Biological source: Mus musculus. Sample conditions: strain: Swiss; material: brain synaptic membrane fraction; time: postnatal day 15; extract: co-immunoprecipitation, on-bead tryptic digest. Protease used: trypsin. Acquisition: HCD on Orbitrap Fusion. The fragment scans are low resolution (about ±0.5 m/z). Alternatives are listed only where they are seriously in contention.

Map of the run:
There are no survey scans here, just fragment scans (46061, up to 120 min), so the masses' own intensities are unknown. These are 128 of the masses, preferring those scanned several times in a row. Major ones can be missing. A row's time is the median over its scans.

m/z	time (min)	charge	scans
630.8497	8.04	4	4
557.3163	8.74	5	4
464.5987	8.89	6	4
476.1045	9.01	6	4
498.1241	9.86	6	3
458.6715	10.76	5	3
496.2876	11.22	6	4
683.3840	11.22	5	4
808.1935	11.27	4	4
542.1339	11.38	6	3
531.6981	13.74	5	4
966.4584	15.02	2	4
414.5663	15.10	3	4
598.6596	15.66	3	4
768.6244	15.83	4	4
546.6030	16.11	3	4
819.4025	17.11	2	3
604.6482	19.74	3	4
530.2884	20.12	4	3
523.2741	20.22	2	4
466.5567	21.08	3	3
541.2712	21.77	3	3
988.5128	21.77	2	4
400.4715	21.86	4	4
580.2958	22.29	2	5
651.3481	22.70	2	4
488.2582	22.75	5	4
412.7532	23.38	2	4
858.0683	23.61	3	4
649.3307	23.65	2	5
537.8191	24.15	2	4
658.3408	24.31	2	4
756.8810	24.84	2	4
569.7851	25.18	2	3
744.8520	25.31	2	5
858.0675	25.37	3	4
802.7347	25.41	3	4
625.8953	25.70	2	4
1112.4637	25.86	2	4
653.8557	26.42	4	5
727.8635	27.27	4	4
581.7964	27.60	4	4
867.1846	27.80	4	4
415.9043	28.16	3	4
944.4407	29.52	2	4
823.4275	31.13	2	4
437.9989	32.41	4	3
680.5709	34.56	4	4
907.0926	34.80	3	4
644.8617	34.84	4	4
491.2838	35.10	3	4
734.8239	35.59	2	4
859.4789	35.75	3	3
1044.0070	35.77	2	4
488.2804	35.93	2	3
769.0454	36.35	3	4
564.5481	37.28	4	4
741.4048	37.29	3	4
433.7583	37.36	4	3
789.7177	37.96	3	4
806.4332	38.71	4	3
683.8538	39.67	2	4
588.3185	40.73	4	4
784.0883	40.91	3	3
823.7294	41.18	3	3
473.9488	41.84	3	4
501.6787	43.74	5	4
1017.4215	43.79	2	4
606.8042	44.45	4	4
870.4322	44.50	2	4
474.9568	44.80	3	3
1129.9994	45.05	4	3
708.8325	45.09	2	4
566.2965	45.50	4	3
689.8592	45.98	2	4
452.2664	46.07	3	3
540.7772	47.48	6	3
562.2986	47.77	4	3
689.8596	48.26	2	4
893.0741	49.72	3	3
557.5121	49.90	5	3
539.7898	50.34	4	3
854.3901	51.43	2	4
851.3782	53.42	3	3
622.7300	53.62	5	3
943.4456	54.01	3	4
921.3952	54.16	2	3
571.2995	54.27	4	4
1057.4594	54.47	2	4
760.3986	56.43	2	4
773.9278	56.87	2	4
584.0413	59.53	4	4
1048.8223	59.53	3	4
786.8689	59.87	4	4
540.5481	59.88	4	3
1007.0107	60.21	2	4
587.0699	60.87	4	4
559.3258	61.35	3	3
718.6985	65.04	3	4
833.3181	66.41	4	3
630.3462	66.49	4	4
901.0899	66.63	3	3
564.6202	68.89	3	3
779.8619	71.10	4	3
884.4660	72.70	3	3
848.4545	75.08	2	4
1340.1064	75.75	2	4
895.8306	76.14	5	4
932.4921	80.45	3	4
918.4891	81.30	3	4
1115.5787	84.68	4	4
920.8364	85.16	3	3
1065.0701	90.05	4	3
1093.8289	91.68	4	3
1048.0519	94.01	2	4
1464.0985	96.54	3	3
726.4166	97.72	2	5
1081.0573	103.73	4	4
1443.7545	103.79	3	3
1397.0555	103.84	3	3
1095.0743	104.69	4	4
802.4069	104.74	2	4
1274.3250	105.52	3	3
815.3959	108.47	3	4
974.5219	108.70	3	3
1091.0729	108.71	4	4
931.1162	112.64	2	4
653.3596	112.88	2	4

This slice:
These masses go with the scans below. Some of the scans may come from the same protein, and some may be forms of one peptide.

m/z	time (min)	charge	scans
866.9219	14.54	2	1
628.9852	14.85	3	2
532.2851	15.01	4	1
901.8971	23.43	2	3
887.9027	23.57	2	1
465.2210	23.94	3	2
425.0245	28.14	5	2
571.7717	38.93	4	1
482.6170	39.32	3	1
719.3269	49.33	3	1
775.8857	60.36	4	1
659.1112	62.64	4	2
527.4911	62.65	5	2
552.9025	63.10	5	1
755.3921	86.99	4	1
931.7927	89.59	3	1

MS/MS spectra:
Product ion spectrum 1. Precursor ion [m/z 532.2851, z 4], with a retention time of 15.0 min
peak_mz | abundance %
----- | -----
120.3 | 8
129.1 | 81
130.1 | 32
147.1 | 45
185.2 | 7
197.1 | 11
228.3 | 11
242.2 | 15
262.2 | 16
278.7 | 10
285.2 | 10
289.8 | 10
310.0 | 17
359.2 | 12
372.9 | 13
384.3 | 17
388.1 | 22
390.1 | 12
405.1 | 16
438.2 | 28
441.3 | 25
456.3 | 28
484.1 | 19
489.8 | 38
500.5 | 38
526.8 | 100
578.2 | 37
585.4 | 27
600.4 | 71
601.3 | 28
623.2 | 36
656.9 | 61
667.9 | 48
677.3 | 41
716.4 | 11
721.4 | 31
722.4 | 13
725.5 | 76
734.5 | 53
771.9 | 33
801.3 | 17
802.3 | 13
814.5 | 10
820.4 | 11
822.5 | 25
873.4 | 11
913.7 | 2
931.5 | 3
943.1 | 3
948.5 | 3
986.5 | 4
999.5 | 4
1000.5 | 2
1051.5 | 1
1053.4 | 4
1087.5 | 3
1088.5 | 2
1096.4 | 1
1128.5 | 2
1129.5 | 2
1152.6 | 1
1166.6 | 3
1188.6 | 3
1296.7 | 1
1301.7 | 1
Fragment annotation: y(1) +K 147.1, y(2) +D 262.2, y(3) +P 359.2, y(4) +P 456.3, y(8) 999.5, y(9) +E 1128.5, y(10)(2+) +A 600.4, y(11)(2+) +L 656.9, y(12)(2+) +E 721.4, y(13)(2+) +T 771.9, y(14)(2+) +T 822.5, y(16)(2+) +QI 943.1, b(2) +LK 242.2, b(7) 814.5, y(1)-H2O 129.1, y(4)-H2O or y(11)(3+) 438.2, y(8) M+1 1000.5
Peptide: LKQITTELAEHRSYPPDK, very strong

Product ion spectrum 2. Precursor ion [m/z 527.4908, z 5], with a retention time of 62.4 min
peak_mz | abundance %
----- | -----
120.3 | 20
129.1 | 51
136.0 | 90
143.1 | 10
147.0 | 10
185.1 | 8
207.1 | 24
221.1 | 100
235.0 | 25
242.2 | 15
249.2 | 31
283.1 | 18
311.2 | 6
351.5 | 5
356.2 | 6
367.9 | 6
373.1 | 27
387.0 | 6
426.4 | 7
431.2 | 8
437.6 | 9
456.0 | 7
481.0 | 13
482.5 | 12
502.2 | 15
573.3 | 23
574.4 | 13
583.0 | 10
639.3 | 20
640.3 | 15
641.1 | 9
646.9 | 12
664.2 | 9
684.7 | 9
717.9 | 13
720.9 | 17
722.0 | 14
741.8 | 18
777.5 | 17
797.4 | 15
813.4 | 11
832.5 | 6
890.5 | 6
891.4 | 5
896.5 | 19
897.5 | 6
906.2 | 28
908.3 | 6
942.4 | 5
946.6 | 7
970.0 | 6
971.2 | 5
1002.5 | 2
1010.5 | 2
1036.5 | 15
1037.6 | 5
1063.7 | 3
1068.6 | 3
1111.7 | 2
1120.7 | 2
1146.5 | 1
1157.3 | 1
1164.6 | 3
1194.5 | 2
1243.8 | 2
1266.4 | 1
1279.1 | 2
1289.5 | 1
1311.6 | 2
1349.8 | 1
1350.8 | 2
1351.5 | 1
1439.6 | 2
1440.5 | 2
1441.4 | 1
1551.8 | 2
Fragment annotation: y(1) +K 147.0, y(3) +PE 373.1, y(5) +YK 664.2, y(7) +DE 908.3, y(8) +K 1036.5, y(9) +Q 1164.6, y(9)(2+) 583.0, y(10)(2+) +L 639.3, y(11)(2+) +Y 720.9, y(11)(3+) 481.0, y(12)(2+) +L 777.5, y(15)(2+) +GTV 906.2, y(16)(2+) +K 970.0, y(17)(3+) +L 684.7, y(18)(3+) +V 717.9, y(19)(3+) +A 741.8, b(2) +TF 249.2, y(1)-H2O 129.1, y(3)-NH3 356.2, y(7)-H2O 890.5, b(10)-NH3 1063.7, a(2) 221.1, b(4)(2+) or y(4)-H2O(2+) 242.2, immonium F 120.3, immonium Y 136.0, y(8) M+1 1037.6
Peptide: TFYAVLKGTVLYLQKDEYKPEK, very strong

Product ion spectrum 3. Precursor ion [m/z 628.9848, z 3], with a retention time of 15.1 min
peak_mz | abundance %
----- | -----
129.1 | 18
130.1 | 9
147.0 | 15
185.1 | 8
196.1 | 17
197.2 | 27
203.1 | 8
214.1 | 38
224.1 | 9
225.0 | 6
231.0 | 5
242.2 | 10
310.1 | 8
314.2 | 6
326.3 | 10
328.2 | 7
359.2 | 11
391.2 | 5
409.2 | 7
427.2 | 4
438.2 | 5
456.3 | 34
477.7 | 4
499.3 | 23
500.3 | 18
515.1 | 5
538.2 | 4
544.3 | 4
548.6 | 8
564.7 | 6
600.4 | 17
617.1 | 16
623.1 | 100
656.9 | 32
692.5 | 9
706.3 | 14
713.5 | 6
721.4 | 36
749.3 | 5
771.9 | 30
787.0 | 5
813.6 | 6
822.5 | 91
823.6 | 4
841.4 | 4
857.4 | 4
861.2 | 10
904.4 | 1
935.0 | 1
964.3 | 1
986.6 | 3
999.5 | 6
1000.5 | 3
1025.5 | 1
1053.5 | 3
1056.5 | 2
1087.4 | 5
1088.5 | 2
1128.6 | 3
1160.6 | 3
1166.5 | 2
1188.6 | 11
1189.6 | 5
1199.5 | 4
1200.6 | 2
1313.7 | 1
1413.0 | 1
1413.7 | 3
Against scan 1, this peptide measures about 241.18 Da lighter. Shared peaks include that scan's y(4), y(8), y(9), y(10)(2+), y(11)(2+), y(12)(2+), y(13)(2+) and y(14)(2+).
Fragment annotation: y(1) +K 147.0, y(3) +PD 359.2, y(4) +P 456.3, y(5)(2+) +Y 310.1, y(6) +S 706.3, y(8) +HR 999.5, y(9) +E 1128.6, y(9)(2+) 564.7, y(10) +A 1199.5, y(10)(2+) 600.4, y(11)(2+) +L 656.9, y(12)(2+) +E 721.4, y(13)(2+) +T 771.9, y(14)(2+) +T 822.5, b(2) +QI 242.2, y(1)-H2O 129.1, y(14)-H2O(2+) 813.6, b(2)-H2O 224.1, b(3)-NH3 326.3, b(4)-NH3 427.2, b(15)-H2O(2+) 861.2, a(2) 214.1, precursor-H2O(3+) 623.1, y(8) M+1 1000.5, y(10) M+1 1200.6
Peptide: QITTELAEHRSYPPDK, very strong

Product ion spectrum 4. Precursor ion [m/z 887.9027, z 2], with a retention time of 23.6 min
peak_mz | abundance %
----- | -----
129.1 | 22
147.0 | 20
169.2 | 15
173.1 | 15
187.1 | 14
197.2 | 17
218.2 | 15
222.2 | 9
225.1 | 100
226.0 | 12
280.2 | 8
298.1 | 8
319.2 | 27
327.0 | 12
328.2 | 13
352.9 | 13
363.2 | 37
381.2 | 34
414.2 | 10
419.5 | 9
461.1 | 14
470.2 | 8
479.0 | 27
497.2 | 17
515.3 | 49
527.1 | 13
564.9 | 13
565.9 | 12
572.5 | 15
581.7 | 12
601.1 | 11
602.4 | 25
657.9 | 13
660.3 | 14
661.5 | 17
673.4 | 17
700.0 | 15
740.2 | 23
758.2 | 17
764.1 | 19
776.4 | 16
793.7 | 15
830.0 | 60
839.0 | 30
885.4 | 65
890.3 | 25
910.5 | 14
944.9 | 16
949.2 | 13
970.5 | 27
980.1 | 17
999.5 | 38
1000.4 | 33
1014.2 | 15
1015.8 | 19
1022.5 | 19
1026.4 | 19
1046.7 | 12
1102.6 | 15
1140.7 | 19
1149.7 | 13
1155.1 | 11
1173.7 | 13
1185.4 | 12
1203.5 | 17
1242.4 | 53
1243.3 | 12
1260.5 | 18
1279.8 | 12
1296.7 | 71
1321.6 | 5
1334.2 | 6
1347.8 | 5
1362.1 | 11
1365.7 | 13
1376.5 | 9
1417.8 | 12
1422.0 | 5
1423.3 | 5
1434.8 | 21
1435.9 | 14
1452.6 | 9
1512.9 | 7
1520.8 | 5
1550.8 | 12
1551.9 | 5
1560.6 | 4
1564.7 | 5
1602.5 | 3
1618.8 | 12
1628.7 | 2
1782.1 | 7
Fragment annotation: y(1) +K 147.0, y(2) +A 218.2, y(3) +T 319.2, y(5) +PV 515.3, y(6) +S 602.4, y(7) +A 673.4, y(9) +PD 885.4, y(10) +N 999.5, y(13) +PSL 1296.7, y(15) +SS(+79.97) 1550.8, b(2) +SH 225.1, b(4) +SS(+79.97) 479.0, b(8) 890.3, b(12) 1260.5, b(16) 1628.7, y(1)-H2O 129.1, y(5)-H2O 497.2, y(14)-H3PO4 1365.7, y(15)-H3PO4 1452.6, b(4)-H3PO4 381.2, b(4)-H2O 461.1, b(7)-H2O 758.2, b(12)-H2O 1242.4, a(2) 197.2, precursor-H3PO4(2+) 839.0, b(12)-H2O M+1 1243.3, y(15) M+1 1551.9
Peptide: SHSS(+79.97)PSLNPDASPVTAK, strong; SHS(+79.97)SPSLNPDASPVTAK, very weak

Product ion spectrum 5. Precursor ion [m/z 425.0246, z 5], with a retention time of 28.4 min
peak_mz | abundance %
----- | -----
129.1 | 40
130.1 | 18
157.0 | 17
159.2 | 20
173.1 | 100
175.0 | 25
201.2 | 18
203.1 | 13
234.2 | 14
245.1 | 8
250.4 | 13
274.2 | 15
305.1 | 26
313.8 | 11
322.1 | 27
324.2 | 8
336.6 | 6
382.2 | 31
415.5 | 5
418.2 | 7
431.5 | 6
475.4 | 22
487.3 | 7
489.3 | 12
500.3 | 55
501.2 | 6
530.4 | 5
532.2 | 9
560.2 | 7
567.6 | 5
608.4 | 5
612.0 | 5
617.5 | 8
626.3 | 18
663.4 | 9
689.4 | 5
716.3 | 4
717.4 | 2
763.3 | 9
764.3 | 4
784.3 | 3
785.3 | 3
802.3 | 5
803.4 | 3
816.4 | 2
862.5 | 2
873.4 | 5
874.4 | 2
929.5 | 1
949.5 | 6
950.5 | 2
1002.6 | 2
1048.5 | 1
Fragment annotation: y(2) +SK 234.2, y(3) +A 305.1, y(4) +L 418.2, y(5) +A 489.3, y(5)(2+) 245.1, y(6) +H 626.3, y(6)(2+) 313.8, y(7) +H 763.3, y(7)(2+) 382.2, y(8) +V 862.5, y(9) +S 949.5, y(9)(2+) 475.4, y(10) +V 1048.5, y(11)(2+) +A 560.2, y(12)(2+) +N 617.5, b(2) +SL 201.2, b(5) +SDE 532.2, b(6)(2+) +D 324.2, b(9) +LKN 1002.6, y(1)-H2O 129.1, a(2) 173.1, y(7) M+1 764.3, y(9) M+1 950.5
Peptide: SLSDEDLKNAVSVHHALASK, very strong

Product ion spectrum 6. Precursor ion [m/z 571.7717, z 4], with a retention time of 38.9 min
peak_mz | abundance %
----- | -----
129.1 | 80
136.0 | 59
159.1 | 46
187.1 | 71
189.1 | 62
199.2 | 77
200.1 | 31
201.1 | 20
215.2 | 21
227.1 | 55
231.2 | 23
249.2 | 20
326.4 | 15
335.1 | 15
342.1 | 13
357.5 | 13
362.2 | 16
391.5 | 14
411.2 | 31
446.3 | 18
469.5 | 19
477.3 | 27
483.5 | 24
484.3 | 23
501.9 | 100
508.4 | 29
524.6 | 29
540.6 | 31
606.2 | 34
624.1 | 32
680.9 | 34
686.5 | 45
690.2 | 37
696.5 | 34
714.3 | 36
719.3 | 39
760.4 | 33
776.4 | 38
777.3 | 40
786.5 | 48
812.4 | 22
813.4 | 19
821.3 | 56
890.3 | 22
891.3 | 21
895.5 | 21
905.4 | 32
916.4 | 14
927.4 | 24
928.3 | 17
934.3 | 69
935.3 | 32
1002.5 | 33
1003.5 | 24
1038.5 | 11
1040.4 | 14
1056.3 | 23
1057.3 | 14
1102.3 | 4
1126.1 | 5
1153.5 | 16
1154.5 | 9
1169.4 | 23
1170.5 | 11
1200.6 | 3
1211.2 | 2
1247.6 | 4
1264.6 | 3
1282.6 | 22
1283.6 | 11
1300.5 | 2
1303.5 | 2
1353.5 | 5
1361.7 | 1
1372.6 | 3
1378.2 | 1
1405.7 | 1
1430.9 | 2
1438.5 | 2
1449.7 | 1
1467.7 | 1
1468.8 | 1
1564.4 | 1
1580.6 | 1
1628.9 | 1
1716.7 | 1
Fragment annotation: y(3) +SKK 362.2, y(4) +D 477.3, y(5) +E 606.2, y(7) +AV 776.4, y(8) +E 905.4, y(9) +P 1002.5, y(9)(2+) 501.9, y(9)(3+) 335.1, y(11)(2+) +DE 624.1, b(2) +LL 227.1, b(3) +D 342.1, b(6) +RFD 760.4, b(8) +YD 1038.5, b(9) +D 1153.5, b(10) +E 1282.6, b(11)(2+) +P 690.2, y(1)-H2O 129.1, b(10)-H2O 1264.6, b(15)-H2O(2+) 895.5, a(2) 199.2, immonium Y 136.0, y(9) M+1 1003.5, b(9) M+1 1154.5, b(10) M+1 1283.6
Peptide: LLDRFDYDDEPEAVEDSKK, very strong

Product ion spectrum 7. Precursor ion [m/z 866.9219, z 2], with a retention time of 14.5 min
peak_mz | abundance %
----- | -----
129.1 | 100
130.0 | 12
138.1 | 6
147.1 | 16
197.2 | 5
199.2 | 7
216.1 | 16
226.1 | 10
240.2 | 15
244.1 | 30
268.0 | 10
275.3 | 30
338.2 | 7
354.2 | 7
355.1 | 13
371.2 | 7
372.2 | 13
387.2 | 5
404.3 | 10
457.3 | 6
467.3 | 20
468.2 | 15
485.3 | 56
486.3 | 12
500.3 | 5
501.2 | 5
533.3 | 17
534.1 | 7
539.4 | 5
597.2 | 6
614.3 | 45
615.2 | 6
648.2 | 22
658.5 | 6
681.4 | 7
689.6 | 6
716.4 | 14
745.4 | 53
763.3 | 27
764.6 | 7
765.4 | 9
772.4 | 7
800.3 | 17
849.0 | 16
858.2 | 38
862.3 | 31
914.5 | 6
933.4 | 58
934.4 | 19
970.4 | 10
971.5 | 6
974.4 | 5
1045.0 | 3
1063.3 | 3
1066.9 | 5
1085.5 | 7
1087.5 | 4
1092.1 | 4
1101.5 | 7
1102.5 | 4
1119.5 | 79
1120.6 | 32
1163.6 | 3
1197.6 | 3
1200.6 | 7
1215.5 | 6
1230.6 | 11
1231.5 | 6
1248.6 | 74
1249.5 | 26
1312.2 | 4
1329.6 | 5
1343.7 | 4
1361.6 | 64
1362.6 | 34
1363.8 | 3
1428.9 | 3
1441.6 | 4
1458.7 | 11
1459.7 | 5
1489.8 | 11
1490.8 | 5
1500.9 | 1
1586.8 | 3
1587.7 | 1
Fragment annotation: y(1) +K 147.1, y(2) +K 275.3, y(3) +E 404.3, y(4) +E 533.3, y(5) +D 648.2, y(6) +D 763.3, y(7) +V 862.3, y(8) +A 933.4, y(9) +W 1119.5, y(10) +E 1248.6, y(11) +L 1361.6, y(11)(2+) 681.4, y(12) +K 1489.8, y(12)(2+) 745.4, b(2) +NE 244.1, b(3) +K 372.2, b(4) +L 485.3, b(5) +E 614.3, b(6) +W 800.3, b(8) +AV 970.4, b(9) +D 1085.5, b(10) +D 1200.6, b(11) +E 1329.6, b(12) +E 1458.7, b(13) +K 1586.8, y(1)-H2O 129.1, y(3)-NH3 387.2, y(9)-H2O 1101.5, y(10)-H2O 1230.6, y(11)-H2O 1343.7, b(2)-H2O 226.1, b(3)-H2O 354.2, b(3)-NH3 355.1, b(5)-NH3 597.2, b(12)-NH3 1441.6, a(2) 216.1, a(4) 457.3, a(6) 772.4, b(4)-H2O or y(8)(2+) 467.3, precursor-H2O(2+) 858.2, b(4) M+1 486.3, y(4) M+1 534.1, b(5) M+1 615.2, y(8) M+1 934.4, b(8) M+1 971.5, y(9) M+1 1120.6, y(10) M+1 1249.5, y(11) M+1 1362.6, b(12) M+1 1459.7, y(12) M+1 1490.8, b(13) M+1 1587.7
Peptide: NEKLEWAVDDEEKK, very strong

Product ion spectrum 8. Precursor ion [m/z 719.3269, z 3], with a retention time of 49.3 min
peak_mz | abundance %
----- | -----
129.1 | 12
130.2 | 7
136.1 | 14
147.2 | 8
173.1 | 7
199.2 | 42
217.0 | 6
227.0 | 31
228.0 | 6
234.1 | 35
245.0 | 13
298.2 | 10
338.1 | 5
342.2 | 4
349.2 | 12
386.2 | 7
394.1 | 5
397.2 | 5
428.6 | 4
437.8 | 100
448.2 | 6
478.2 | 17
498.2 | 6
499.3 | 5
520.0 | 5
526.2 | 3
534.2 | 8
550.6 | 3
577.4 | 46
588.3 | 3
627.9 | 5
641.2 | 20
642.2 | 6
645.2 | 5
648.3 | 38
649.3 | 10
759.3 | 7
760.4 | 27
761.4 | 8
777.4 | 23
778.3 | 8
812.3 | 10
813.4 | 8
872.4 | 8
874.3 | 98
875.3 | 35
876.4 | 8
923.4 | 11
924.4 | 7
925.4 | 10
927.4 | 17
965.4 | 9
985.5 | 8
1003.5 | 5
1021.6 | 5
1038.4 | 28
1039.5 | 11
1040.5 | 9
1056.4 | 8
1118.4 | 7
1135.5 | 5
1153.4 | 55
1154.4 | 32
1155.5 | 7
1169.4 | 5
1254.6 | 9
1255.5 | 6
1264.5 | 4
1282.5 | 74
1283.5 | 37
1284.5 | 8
Relative to scan 6, the neutral mass is about 128.10 Da lighter. The peaks in common include scan 6's b(2), b(3), b(6), b(8), b(9) and b(10). Moved by the same mass: scan 6's y(3) to 234.1 (y(2) here), y(4) to 349.2 (y(3) here), y(5) to 478.2 (y(4) here), y(7) to 648.3 (y(6) here), y(8) to 777.4 (y(7) here).
Fragment annotation: y(1) +K 147.2, y(2) +S 234.1, y(3) +D 349.2, y(4) +E 478.2, y(6) +AV 648.3, y(7) +E 777.4, y(8) +P 874.3, y(8)(2+) 437.8, y(9) +E 1003.5, y(10) +D 1118.4, y(16)(2+) 965.4, b(2) +LL 227.0, b(3) +D 342.2, b(4) +R 498.2, b(5) +F 645.2, b(6) +D 760.4, b(7) +Y 923.4, b(8) +D 1038.4, b(9) +D 1153.4, b(10) +E 1282.5, y(1)-H2O 129.1, y(2)-NH3 217.0, y(7)-H2O 759.3, b(9)-H2O 1135.5, a(2) 199.2, a(10) 1254.6, y(5) or b(9)(2+) 577.4, immonium Y 136.1, y(6) M+1 649.3, b(6) M+1 761.4, y(7) M+1 778.3, y(8) M+1 875.3, b(7) M+1 924.4, b(8) M+1 1039.5, b(9) M+1 1154.4, b(10) M+1 1283.5
Peptide: LLDRFDYDDEPEAVEDSK, very strong

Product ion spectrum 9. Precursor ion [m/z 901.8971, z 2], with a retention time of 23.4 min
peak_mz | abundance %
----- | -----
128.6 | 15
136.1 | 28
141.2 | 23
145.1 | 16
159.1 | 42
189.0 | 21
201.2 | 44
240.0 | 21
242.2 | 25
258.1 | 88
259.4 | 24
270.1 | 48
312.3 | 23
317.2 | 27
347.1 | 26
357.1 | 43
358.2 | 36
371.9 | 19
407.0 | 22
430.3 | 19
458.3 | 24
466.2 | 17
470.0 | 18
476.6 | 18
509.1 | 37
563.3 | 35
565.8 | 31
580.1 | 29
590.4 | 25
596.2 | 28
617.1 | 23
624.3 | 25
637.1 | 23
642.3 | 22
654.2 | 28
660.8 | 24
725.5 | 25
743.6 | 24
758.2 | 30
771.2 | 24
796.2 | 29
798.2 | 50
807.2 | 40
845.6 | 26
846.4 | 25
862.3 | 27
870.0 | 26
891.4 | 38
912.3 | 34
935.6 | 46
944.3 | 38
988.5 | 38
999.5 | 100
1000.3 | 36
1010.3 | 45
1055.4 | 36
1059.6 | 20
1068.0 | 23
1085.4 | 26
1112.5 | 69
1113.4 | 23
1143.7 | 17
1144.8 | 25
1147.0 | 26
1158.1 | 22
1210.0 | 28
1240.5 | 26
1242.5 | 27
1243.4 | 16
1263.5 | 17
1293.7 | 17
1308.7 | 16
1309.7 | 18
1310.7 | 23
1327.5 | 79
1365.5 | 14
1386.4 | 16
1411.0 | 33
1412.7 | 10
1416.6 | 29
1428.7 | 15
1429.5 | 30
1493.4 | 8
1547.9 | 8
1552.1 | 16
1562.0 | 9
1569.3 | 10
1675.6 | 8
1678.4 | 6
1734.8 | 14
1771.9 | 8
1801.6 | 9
Fragment annotation: y(5) 654.2, y(7) +GS 798.2, y(8) +N 912.3, y(9) +S 999.5, y(10) +I 1112.5, y(11) +Q 1240.5, y(12) +S 1327.5, y(13) +T 1428.7, b(2) +ST 189.0, b(6) 563.3, b(9) +QIS 891.4, b(3)-H2O 258.1, b(4)-H2O 357.1, b(5)-H2O 458.3, b(14)-NH3 1416.6, a(4) 347.1, immonium Y 136.1, y(9) M+1 1000.3, y(10) M+1 1113.4
Peptide: STSVTSQISNGSHM(+15.99)SYT, very strong

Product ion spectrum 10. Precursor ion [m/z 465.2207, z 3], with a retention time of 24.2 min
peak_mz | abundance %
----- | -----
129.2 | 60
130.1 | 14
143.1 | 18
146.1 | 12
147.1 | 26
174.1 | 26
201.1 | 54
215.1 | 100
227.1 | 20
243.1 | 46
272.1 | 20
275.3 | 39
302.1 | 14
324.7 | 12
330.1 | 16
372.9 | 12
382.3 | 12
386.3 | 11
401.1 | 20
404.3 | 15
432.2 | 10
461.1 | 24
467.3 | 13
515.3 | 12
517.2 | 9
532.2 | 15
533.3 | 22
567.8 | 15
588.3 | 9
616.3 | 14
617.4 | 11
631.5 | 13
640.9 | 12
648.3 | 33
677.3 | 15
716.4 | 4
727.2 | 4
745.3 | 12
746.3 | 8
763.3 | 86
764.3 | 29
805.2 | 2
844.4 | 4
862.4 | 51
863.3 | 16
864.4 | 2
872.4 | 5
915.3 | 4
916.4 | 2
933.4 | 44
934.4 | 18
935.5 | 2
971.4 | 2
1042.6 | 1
Against scan 7, the neutral mass is about 339.19 Da lighter. Recurring here: that scan's y(1), y(2), y(3), y(4), y(5), y(6), y(7) and y(8). Moved by the same mass: scan 7's b(6) to 461.1 (b(3) here).
Fragment annotation: y(1) +K 147.1, y(2) +K 275.3, y(3) +E 404.3, y(4) +E 533.3, y(5) +D 648.3, y(5)(2+) 324.7, y(6) +D 763.3, y(6)(2+) 382.3, y(7) +V 862.4, y(7)(2+) 432.2, y(8) +A 933.4, y(8)(2+) 467.3, y(10)(2+) +EW(+31.99) 640.9, b(2) +LE 243.1, b(3) +W(+31.99) 461.1, b(4) +A 532.2, y(1)-H2O 129.2, y(3)-H2O 386.3, y(4)-H2O 515.3, y(6)-H2O 745.3, y(7)-H2O 844.4, y(8)-H2O 915.3, a(2) 215.1, y(6) M+1 764.3, y(7) M+1 863.3, y(8) M+1 934.4
Peptide: LEW(+31.99)AVDDEEKK, strong

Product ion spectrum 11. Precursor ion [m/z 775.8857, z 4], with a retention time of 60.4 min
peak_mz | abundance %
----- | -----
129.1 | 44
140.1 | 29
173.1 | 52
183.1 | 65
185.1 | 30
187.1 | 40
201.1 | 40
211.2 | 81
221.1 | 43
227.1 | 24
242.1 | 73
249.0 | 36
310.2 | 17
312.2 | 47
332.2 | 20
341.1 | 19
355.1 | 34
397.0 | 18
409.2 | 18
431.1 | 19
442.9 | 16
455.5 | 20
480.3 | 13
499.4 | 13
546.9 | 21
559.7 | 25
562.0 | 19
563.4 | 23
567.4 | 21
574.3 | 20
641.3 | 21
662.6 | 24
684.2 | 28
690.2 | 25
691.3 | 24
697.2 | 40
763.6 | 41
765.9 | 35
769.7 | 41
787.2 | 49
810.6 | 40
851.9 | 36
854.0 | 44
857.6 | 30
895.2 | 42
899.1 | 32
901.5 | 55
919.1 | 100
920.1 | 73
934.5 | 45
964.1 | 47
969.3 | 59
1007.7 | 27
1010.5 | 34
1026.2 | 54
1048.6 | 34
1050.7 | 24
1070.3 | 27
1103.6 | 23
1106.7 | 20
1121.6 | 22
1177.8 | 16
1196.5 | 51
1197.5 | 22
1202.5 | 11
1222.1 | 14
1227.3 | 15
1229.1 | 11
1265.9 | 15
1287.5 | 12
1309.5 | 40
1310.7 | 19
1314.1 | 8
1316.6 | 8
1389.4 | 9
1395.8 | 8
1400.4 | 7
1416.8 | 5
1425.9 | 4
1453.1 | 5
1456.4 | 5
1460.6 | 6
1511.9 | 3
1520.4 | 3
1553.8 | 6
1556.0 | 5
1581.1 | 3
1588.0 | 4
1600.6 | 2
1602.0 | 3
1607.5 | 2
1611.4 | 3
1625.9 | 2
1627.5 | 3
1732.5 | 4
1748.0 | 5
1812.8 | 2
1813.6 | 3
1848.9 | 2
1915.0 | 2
Fragment annotation: -
Peptide: unknown

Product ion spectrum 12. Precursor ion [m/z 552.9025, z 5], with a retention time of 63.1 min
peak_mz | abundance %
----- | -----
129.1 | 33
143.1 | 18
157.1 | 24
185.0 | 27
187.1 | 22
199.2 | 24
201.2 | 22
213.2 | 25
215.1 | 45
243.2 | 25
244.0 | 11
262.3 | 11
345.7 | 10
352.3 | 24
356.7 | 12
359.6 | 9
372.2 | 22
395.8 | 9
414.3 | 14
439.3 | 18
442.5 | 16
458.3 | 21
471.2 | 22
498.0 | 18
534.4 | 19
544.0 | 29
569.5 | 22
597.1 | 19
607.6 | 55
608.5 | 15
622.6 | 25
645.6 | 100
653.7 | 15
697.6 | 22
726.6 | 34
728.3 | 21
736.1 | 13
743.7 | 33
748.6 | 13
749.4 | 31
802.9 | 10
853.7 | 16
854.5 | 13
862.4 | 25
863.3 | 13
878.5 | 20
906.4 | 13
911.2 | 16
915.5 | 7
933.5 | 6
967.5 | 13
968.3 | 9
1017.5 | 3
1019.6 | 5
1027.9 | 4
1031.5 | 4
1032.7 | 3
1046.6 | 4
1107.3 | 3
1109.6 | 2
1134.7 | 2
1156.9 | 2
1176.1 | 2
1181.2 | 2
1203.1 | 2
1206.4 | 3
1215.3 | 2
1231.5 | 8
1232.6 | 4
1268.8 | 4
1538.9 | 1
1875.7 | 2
Fragment annotation: y(2) +SR 262.3, y(6)(2+) 352.3, y(8) +PD 915.5, y(8)(2+) 458.3, y(13)(2+) 802.9, y(14)(2+) +T 853.7, y(14)(3+) 569.5, y(15)(2+) +D 911.2, y(15)(3+) 607.6, y(16)(2+) +L 967.5, y(16)(3+) 645.6, y(17)(2+) +V 1017.5, y(18)(3+) +G 697.6, y(19)(3+) +S 726.6, b(2) +IE 243.2, b(3) +E 372.2, b(4) +V 471.2, b(7) +LSG 728.3, b(8)(2+) +V 414.3, y(1)-H2O 157.1, a(2) 215.1
Peptide: IEEVLSGVLDTELRYKPDLKEASR, very strong

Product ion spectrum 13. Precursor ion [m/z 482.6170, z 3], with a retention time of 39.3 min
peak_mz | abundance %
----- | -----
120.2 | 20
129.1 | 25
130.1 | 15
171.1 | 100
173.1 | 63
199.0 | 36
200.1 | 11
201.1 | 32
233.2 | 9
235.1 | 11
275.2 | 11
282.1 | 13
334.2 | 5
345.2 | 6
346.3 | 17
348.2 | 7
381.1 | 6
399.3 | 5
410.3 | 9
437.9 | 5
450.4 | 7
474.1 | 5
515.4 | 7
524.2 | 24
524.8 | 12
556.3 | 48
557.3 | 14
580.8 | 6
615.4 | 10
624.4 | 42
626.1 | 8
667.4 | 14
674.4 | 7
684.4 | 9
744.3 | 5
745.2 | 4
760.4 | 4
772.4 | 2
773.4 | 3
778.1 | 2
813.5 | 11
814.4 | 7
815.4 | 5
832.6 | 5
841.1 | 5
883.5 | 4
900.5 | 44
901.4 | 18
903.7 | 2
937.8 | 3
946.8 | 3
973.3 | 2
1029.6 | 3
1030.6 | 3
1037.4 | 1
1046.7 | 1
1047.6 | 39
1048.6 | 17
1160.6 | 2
Fragment annotation: y(2) +KK 275.2, y(3) +A 346.3, y(5) +PL 556.3, y(6) +Q 684.4, y(7) +E 813.5, y(8) +S 900.5, y(9) +F 1047.6, y(9)(2+) 524.2, y(10) +L 1160.6, y(10)(2+) 580.8, y(11)(2+) +S 624.4, y(12)(2+) +V 674.4, b(2) +VV 199.0, b(4) +SL 399.3, y(1)-H2O 129.1, y(6)-NH3 667.4, y(8)-NH3 883.5, y(9)-H2O 1029.6, y(9)-NH3 1030.6, y(9)-H2O(2+) 515.4, b(7)-H2O 744.3, a(2) 171.1, y(11)-H2O(2+) or b(6)-H2O 615.4, immonium F 120.2, y(5) M+1 557.3, y(7) M+1 814.4, y(8) M+1 901.4, y(9) M+1 1048.6
Peptide: VVSLFSEQPLAKK, very strong

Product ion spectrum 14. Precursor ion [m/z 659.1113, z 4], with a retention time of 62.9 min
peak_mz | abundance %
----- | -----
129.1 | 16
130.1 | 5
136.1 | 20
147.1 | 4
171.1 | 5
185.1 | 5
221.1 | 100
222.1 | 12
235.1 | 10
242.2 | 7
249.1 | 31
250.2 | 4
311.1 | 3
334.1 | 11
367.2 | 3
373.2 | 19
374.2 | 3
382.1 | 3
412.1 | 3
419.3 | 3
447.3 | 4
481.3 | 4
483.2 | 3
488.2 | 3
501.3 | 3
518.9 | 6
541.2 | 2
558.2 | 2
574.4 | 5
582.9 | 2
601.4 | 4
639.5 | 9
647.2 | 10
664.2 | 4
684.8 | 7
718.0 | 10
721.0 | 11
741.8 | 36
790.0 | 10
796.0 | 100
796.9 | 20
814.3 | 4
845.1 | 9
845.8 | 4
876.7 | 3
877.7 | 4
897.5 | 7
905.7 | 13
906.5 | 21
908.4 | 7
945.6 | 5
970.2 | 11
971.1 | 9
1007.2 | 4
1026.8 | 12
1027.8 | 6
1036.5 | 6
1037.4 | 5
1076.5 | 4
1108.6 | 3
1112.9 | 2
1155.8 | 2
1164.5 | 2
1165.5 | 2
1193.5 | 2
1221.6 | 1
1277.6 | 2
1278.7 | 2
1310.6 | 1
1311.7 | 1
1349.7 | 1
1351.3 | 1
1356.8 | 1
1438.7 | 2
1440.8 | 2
The same neutral mass as scan 2, at another charge. Recurring here: that scan's y(9), y(9)(2+), y(10)(2+), y(11)(2+), y(15)(2+), y(16)(2+), y(18)(3+) and y(19)(3+).
Fragment annotation: y(1) +K 147.1, y(3) +PE 373.2, y(4) +K 501.3, y(5) +Y 664.2, y(7) +DE 908.4, y(8) +K 1036.5, y(9) +Q 1164.5, y(9)(2+) 582.9, y(10) +L 1277.6, y(10)(2+) 639.5, y(11) +Y 1440.8, y(11)(2+) 721.0, y(14)(2+) +TVL 877.7, y(15)(2+) +G 906.5, y(16)(2+) +K 970.2, y(17)(2+) +L 1026.8, y(18)(3+) +V 718.0, y(19)(3+) +A 741.8, y(20)(3+) +Y 796.0, y(21)(3+) +F 845.1, b(2) +TF 249.1, b(3) +Y 412.1, b(4) +A 483.2, b(12) 1356.8, y(1)-H2O 129.1, a(2) 221.1, y(16)(3+) or y(5)-NH3 647.2, immonium Y 136.1, y(3) M+1 374.2, y(8) M+1 1037.4
Peptide: TFYAVLKGTVLYLQKDEYKPEK, very strong

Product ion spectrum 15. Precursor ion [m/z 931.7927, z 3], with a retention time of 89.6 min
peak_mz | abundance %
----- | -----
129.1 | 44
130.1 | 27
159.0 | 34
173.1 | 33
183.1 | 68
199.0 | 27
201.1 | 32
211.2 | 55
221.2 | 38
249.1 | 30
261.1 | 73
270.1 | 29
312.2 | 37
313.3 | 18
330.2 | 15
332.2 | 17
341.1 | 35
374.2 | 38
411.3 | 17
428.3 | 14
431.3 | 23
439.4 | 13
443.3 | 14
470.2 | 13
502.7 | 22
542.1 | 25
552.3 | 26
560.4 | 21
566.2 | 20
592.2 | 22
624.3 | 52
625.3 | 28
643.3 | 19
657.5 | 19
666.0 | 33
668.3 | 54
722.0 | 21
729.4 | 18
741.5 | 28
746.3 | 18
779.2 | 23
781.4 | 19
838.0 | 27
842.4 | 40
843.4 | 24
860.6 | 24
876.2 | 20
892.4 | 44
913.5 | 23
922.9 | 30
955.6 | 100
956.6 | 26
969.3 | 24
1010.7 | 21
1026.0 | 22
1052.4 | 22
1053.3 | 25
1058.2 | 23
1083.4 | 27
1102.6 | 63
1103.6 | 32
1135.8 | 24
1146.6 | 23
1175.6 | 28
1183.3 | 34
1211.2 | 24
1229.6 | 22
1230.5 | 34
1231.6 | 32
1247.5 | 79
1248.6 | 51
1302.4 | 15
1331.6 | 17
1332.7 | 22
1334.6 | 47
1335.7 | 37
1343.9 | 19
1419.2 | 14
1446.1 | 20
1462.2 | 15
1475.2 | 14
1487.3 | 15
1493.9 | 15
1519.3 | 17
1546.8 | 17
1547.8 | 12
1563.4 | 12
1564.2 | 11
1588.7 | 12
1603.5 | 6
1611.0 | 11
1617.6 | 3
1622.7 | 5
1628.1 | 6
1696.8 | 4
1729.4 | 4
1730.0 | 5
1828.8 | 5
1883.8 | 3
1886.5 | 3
Fragment annotation: y(2) +NK 261.1, y(3) +I 374.2, y(4) +W 560.4, y(7) +M(+15.99)QG 892.4, y(10) +PEE 1247.5, y(10)(2+) 624.3, y(11) +S 1334.6, y(11)(2+) 668.3, b(2) +TA 173.1, b(6) 729.4, b(7) +L 842.4, b(8) +L 955.6, b(9) +F 1102.6, b(11) +QT 1331.6, b(11)(2+) 666.0, b(13) +QS 1546.8, y(1)-H2O 129.1, y(10)-H2O 1229.6, b(3)-H2O 270.1, b(11)-H2O(2+) 657.5, b(16)-H2O 1883.8, b(10) or y(10)-NH3 1230.5, immonium W 159.0, b(7) M+1 843.4, b(8) M+1 956.6, b(9) M+1 1103.6, y(10) M+1 1248.6, y(11) M+1 1335.7, b(13) M+1 1547.8
Peptide: TADWRVLLFQTQSPEEM(+15.99)QGWINK, very strong

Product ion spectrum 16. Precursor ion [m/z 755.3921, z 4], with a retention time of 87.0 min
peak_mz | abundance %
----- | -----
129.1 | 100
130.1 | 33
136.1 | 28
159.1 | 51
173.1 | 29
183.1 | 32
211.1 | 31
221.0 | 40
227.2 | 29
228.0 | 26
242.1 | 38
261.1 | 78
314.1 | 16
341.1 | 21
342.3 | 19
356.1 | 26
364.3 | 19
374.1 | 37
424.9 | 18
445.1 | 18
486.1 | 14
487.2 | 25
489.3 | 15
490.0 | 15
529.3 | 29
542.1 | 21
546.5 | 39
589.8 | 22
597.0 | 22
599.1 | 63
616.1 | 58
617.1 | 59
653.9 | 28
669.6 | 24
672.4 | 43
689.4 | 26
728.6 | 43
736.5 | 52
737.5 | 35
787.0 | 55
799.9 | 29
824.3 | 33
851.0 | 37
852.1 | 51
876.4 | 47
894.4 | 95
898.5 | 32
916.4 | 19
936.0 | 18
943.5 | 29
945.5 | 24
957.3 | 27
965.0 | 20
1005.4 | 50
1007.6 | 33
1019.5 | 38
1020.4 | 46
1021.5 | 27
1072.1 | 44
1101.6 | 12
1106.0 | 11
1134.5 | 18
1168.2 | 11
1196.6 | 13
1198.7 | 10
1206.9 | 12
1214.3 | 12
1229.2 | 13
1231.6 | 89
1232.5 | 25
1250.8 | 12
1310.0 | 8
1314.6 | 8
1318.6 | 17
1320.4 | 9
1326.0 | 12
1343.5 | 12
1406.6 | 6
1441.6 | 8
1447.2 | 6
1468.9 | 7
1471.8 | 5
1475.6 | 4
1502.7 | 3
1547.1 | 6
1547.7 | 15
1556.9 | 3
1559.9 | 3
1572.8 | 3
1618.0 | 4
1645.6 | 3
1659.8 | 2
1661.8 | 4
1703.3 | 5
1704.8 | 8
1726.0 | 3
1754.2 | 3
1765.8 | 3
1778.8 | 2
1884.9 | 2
Fragment annotation: y(2) +NK 261.1, y(3) +I 374.1, y(5) +GW 617.1, y(7) +MQ 876.4, y(8) +E 1005.4, y(9) +E 1134.5, y(10) +P 1231.6, y(11) +S 1318.6, y(13) +TQ 1547.7, b(2) +LK 242.1, b(5) +TAD 529.3, b(10) 1196.6, b(10)(2+) 599.1, b(12) +FQ 1471.8, b(12)(2+) 736.5, b(13) +T 1572.8, b(13)(2+) 787.0, b(14)(2+) +Q 851.0, b(15)(2+) +S 894.4, b(15)(3+) 597.0, b(16) +P 1884.9, b(16)(2+) 943.5, b(17)(2+) +E 1007.6, b(18)(2+) +E 1072.1, y(1)-H2O 129.1, y(3)-H2O 356.1, b(11)(2+) or b(17)(3+) 672.4, immonium W 159.1, y(10) M+1 1232.5
Peptide: LKTADWRVLLFQTQSPEEMQGWINK, very strong

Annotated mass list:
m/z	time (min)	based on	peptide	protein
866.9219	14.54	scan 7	NEKLEWAVDDEEKK	Psd3
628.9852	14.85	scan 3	QITTELAEHRSYPPDK	Psd3
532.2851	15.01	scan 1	LKQITTELAEHRSYPPDK	Psd3
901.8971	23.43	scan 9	STSVTSQISNGSHM(+15.99)SYT	Taok1
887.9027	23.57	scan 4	SHSS(+79.97)PSLNPDASPVTAK (site uncertain)	Psd3
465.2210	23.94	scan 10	LEW(+31.99)AVDDEEKK	Psd3
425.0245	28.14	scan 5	SLSDEDLKNAVSVHHALASK	Psd3
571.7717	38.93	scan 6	LLDRFDYDDEPEAVEDSKK	Scaf4
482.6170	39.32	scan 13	VVSLFSEQPLAKK	Mrps33
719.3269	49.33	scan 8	LLDRFDYDDEPEAVEDSK	Scaf4
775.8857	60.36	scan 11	no label	-
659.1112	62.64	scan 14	TFYAVLKGTVLYLQKDEYKPEK	Psd3
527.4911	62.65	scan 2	TFYAVLKGTVLYLQKDEYKPEK	Psd3
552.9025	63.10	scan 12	IEEVLSGVLDTELRYKPDLKEASR	Son
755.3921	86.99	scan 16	LKTADWRVLLFQTQSPEEMQGWINK	Psd3
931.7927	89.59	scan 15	TADWRVLLFQTQSPEEM(+15.99)QGWINK	Psd3

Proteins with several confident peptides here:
- Scans 1, 2, 3, 4, 5, 7, 10, 14, 15 and 16: 9 peptides of PH and SEC7 domain-containing protein 3 (Psd3, Q2PFD7). These scans cover residues 722-735, 803-844, 857-881, 929-946 and 998-1014 of its 1037 residues.
- Scans 6 and 8: 2 peptides of SR-related and CTD-associated factor 4 (Scaf4, Q7TSH6). These scans cover residues 251-269 of its 1183 residues.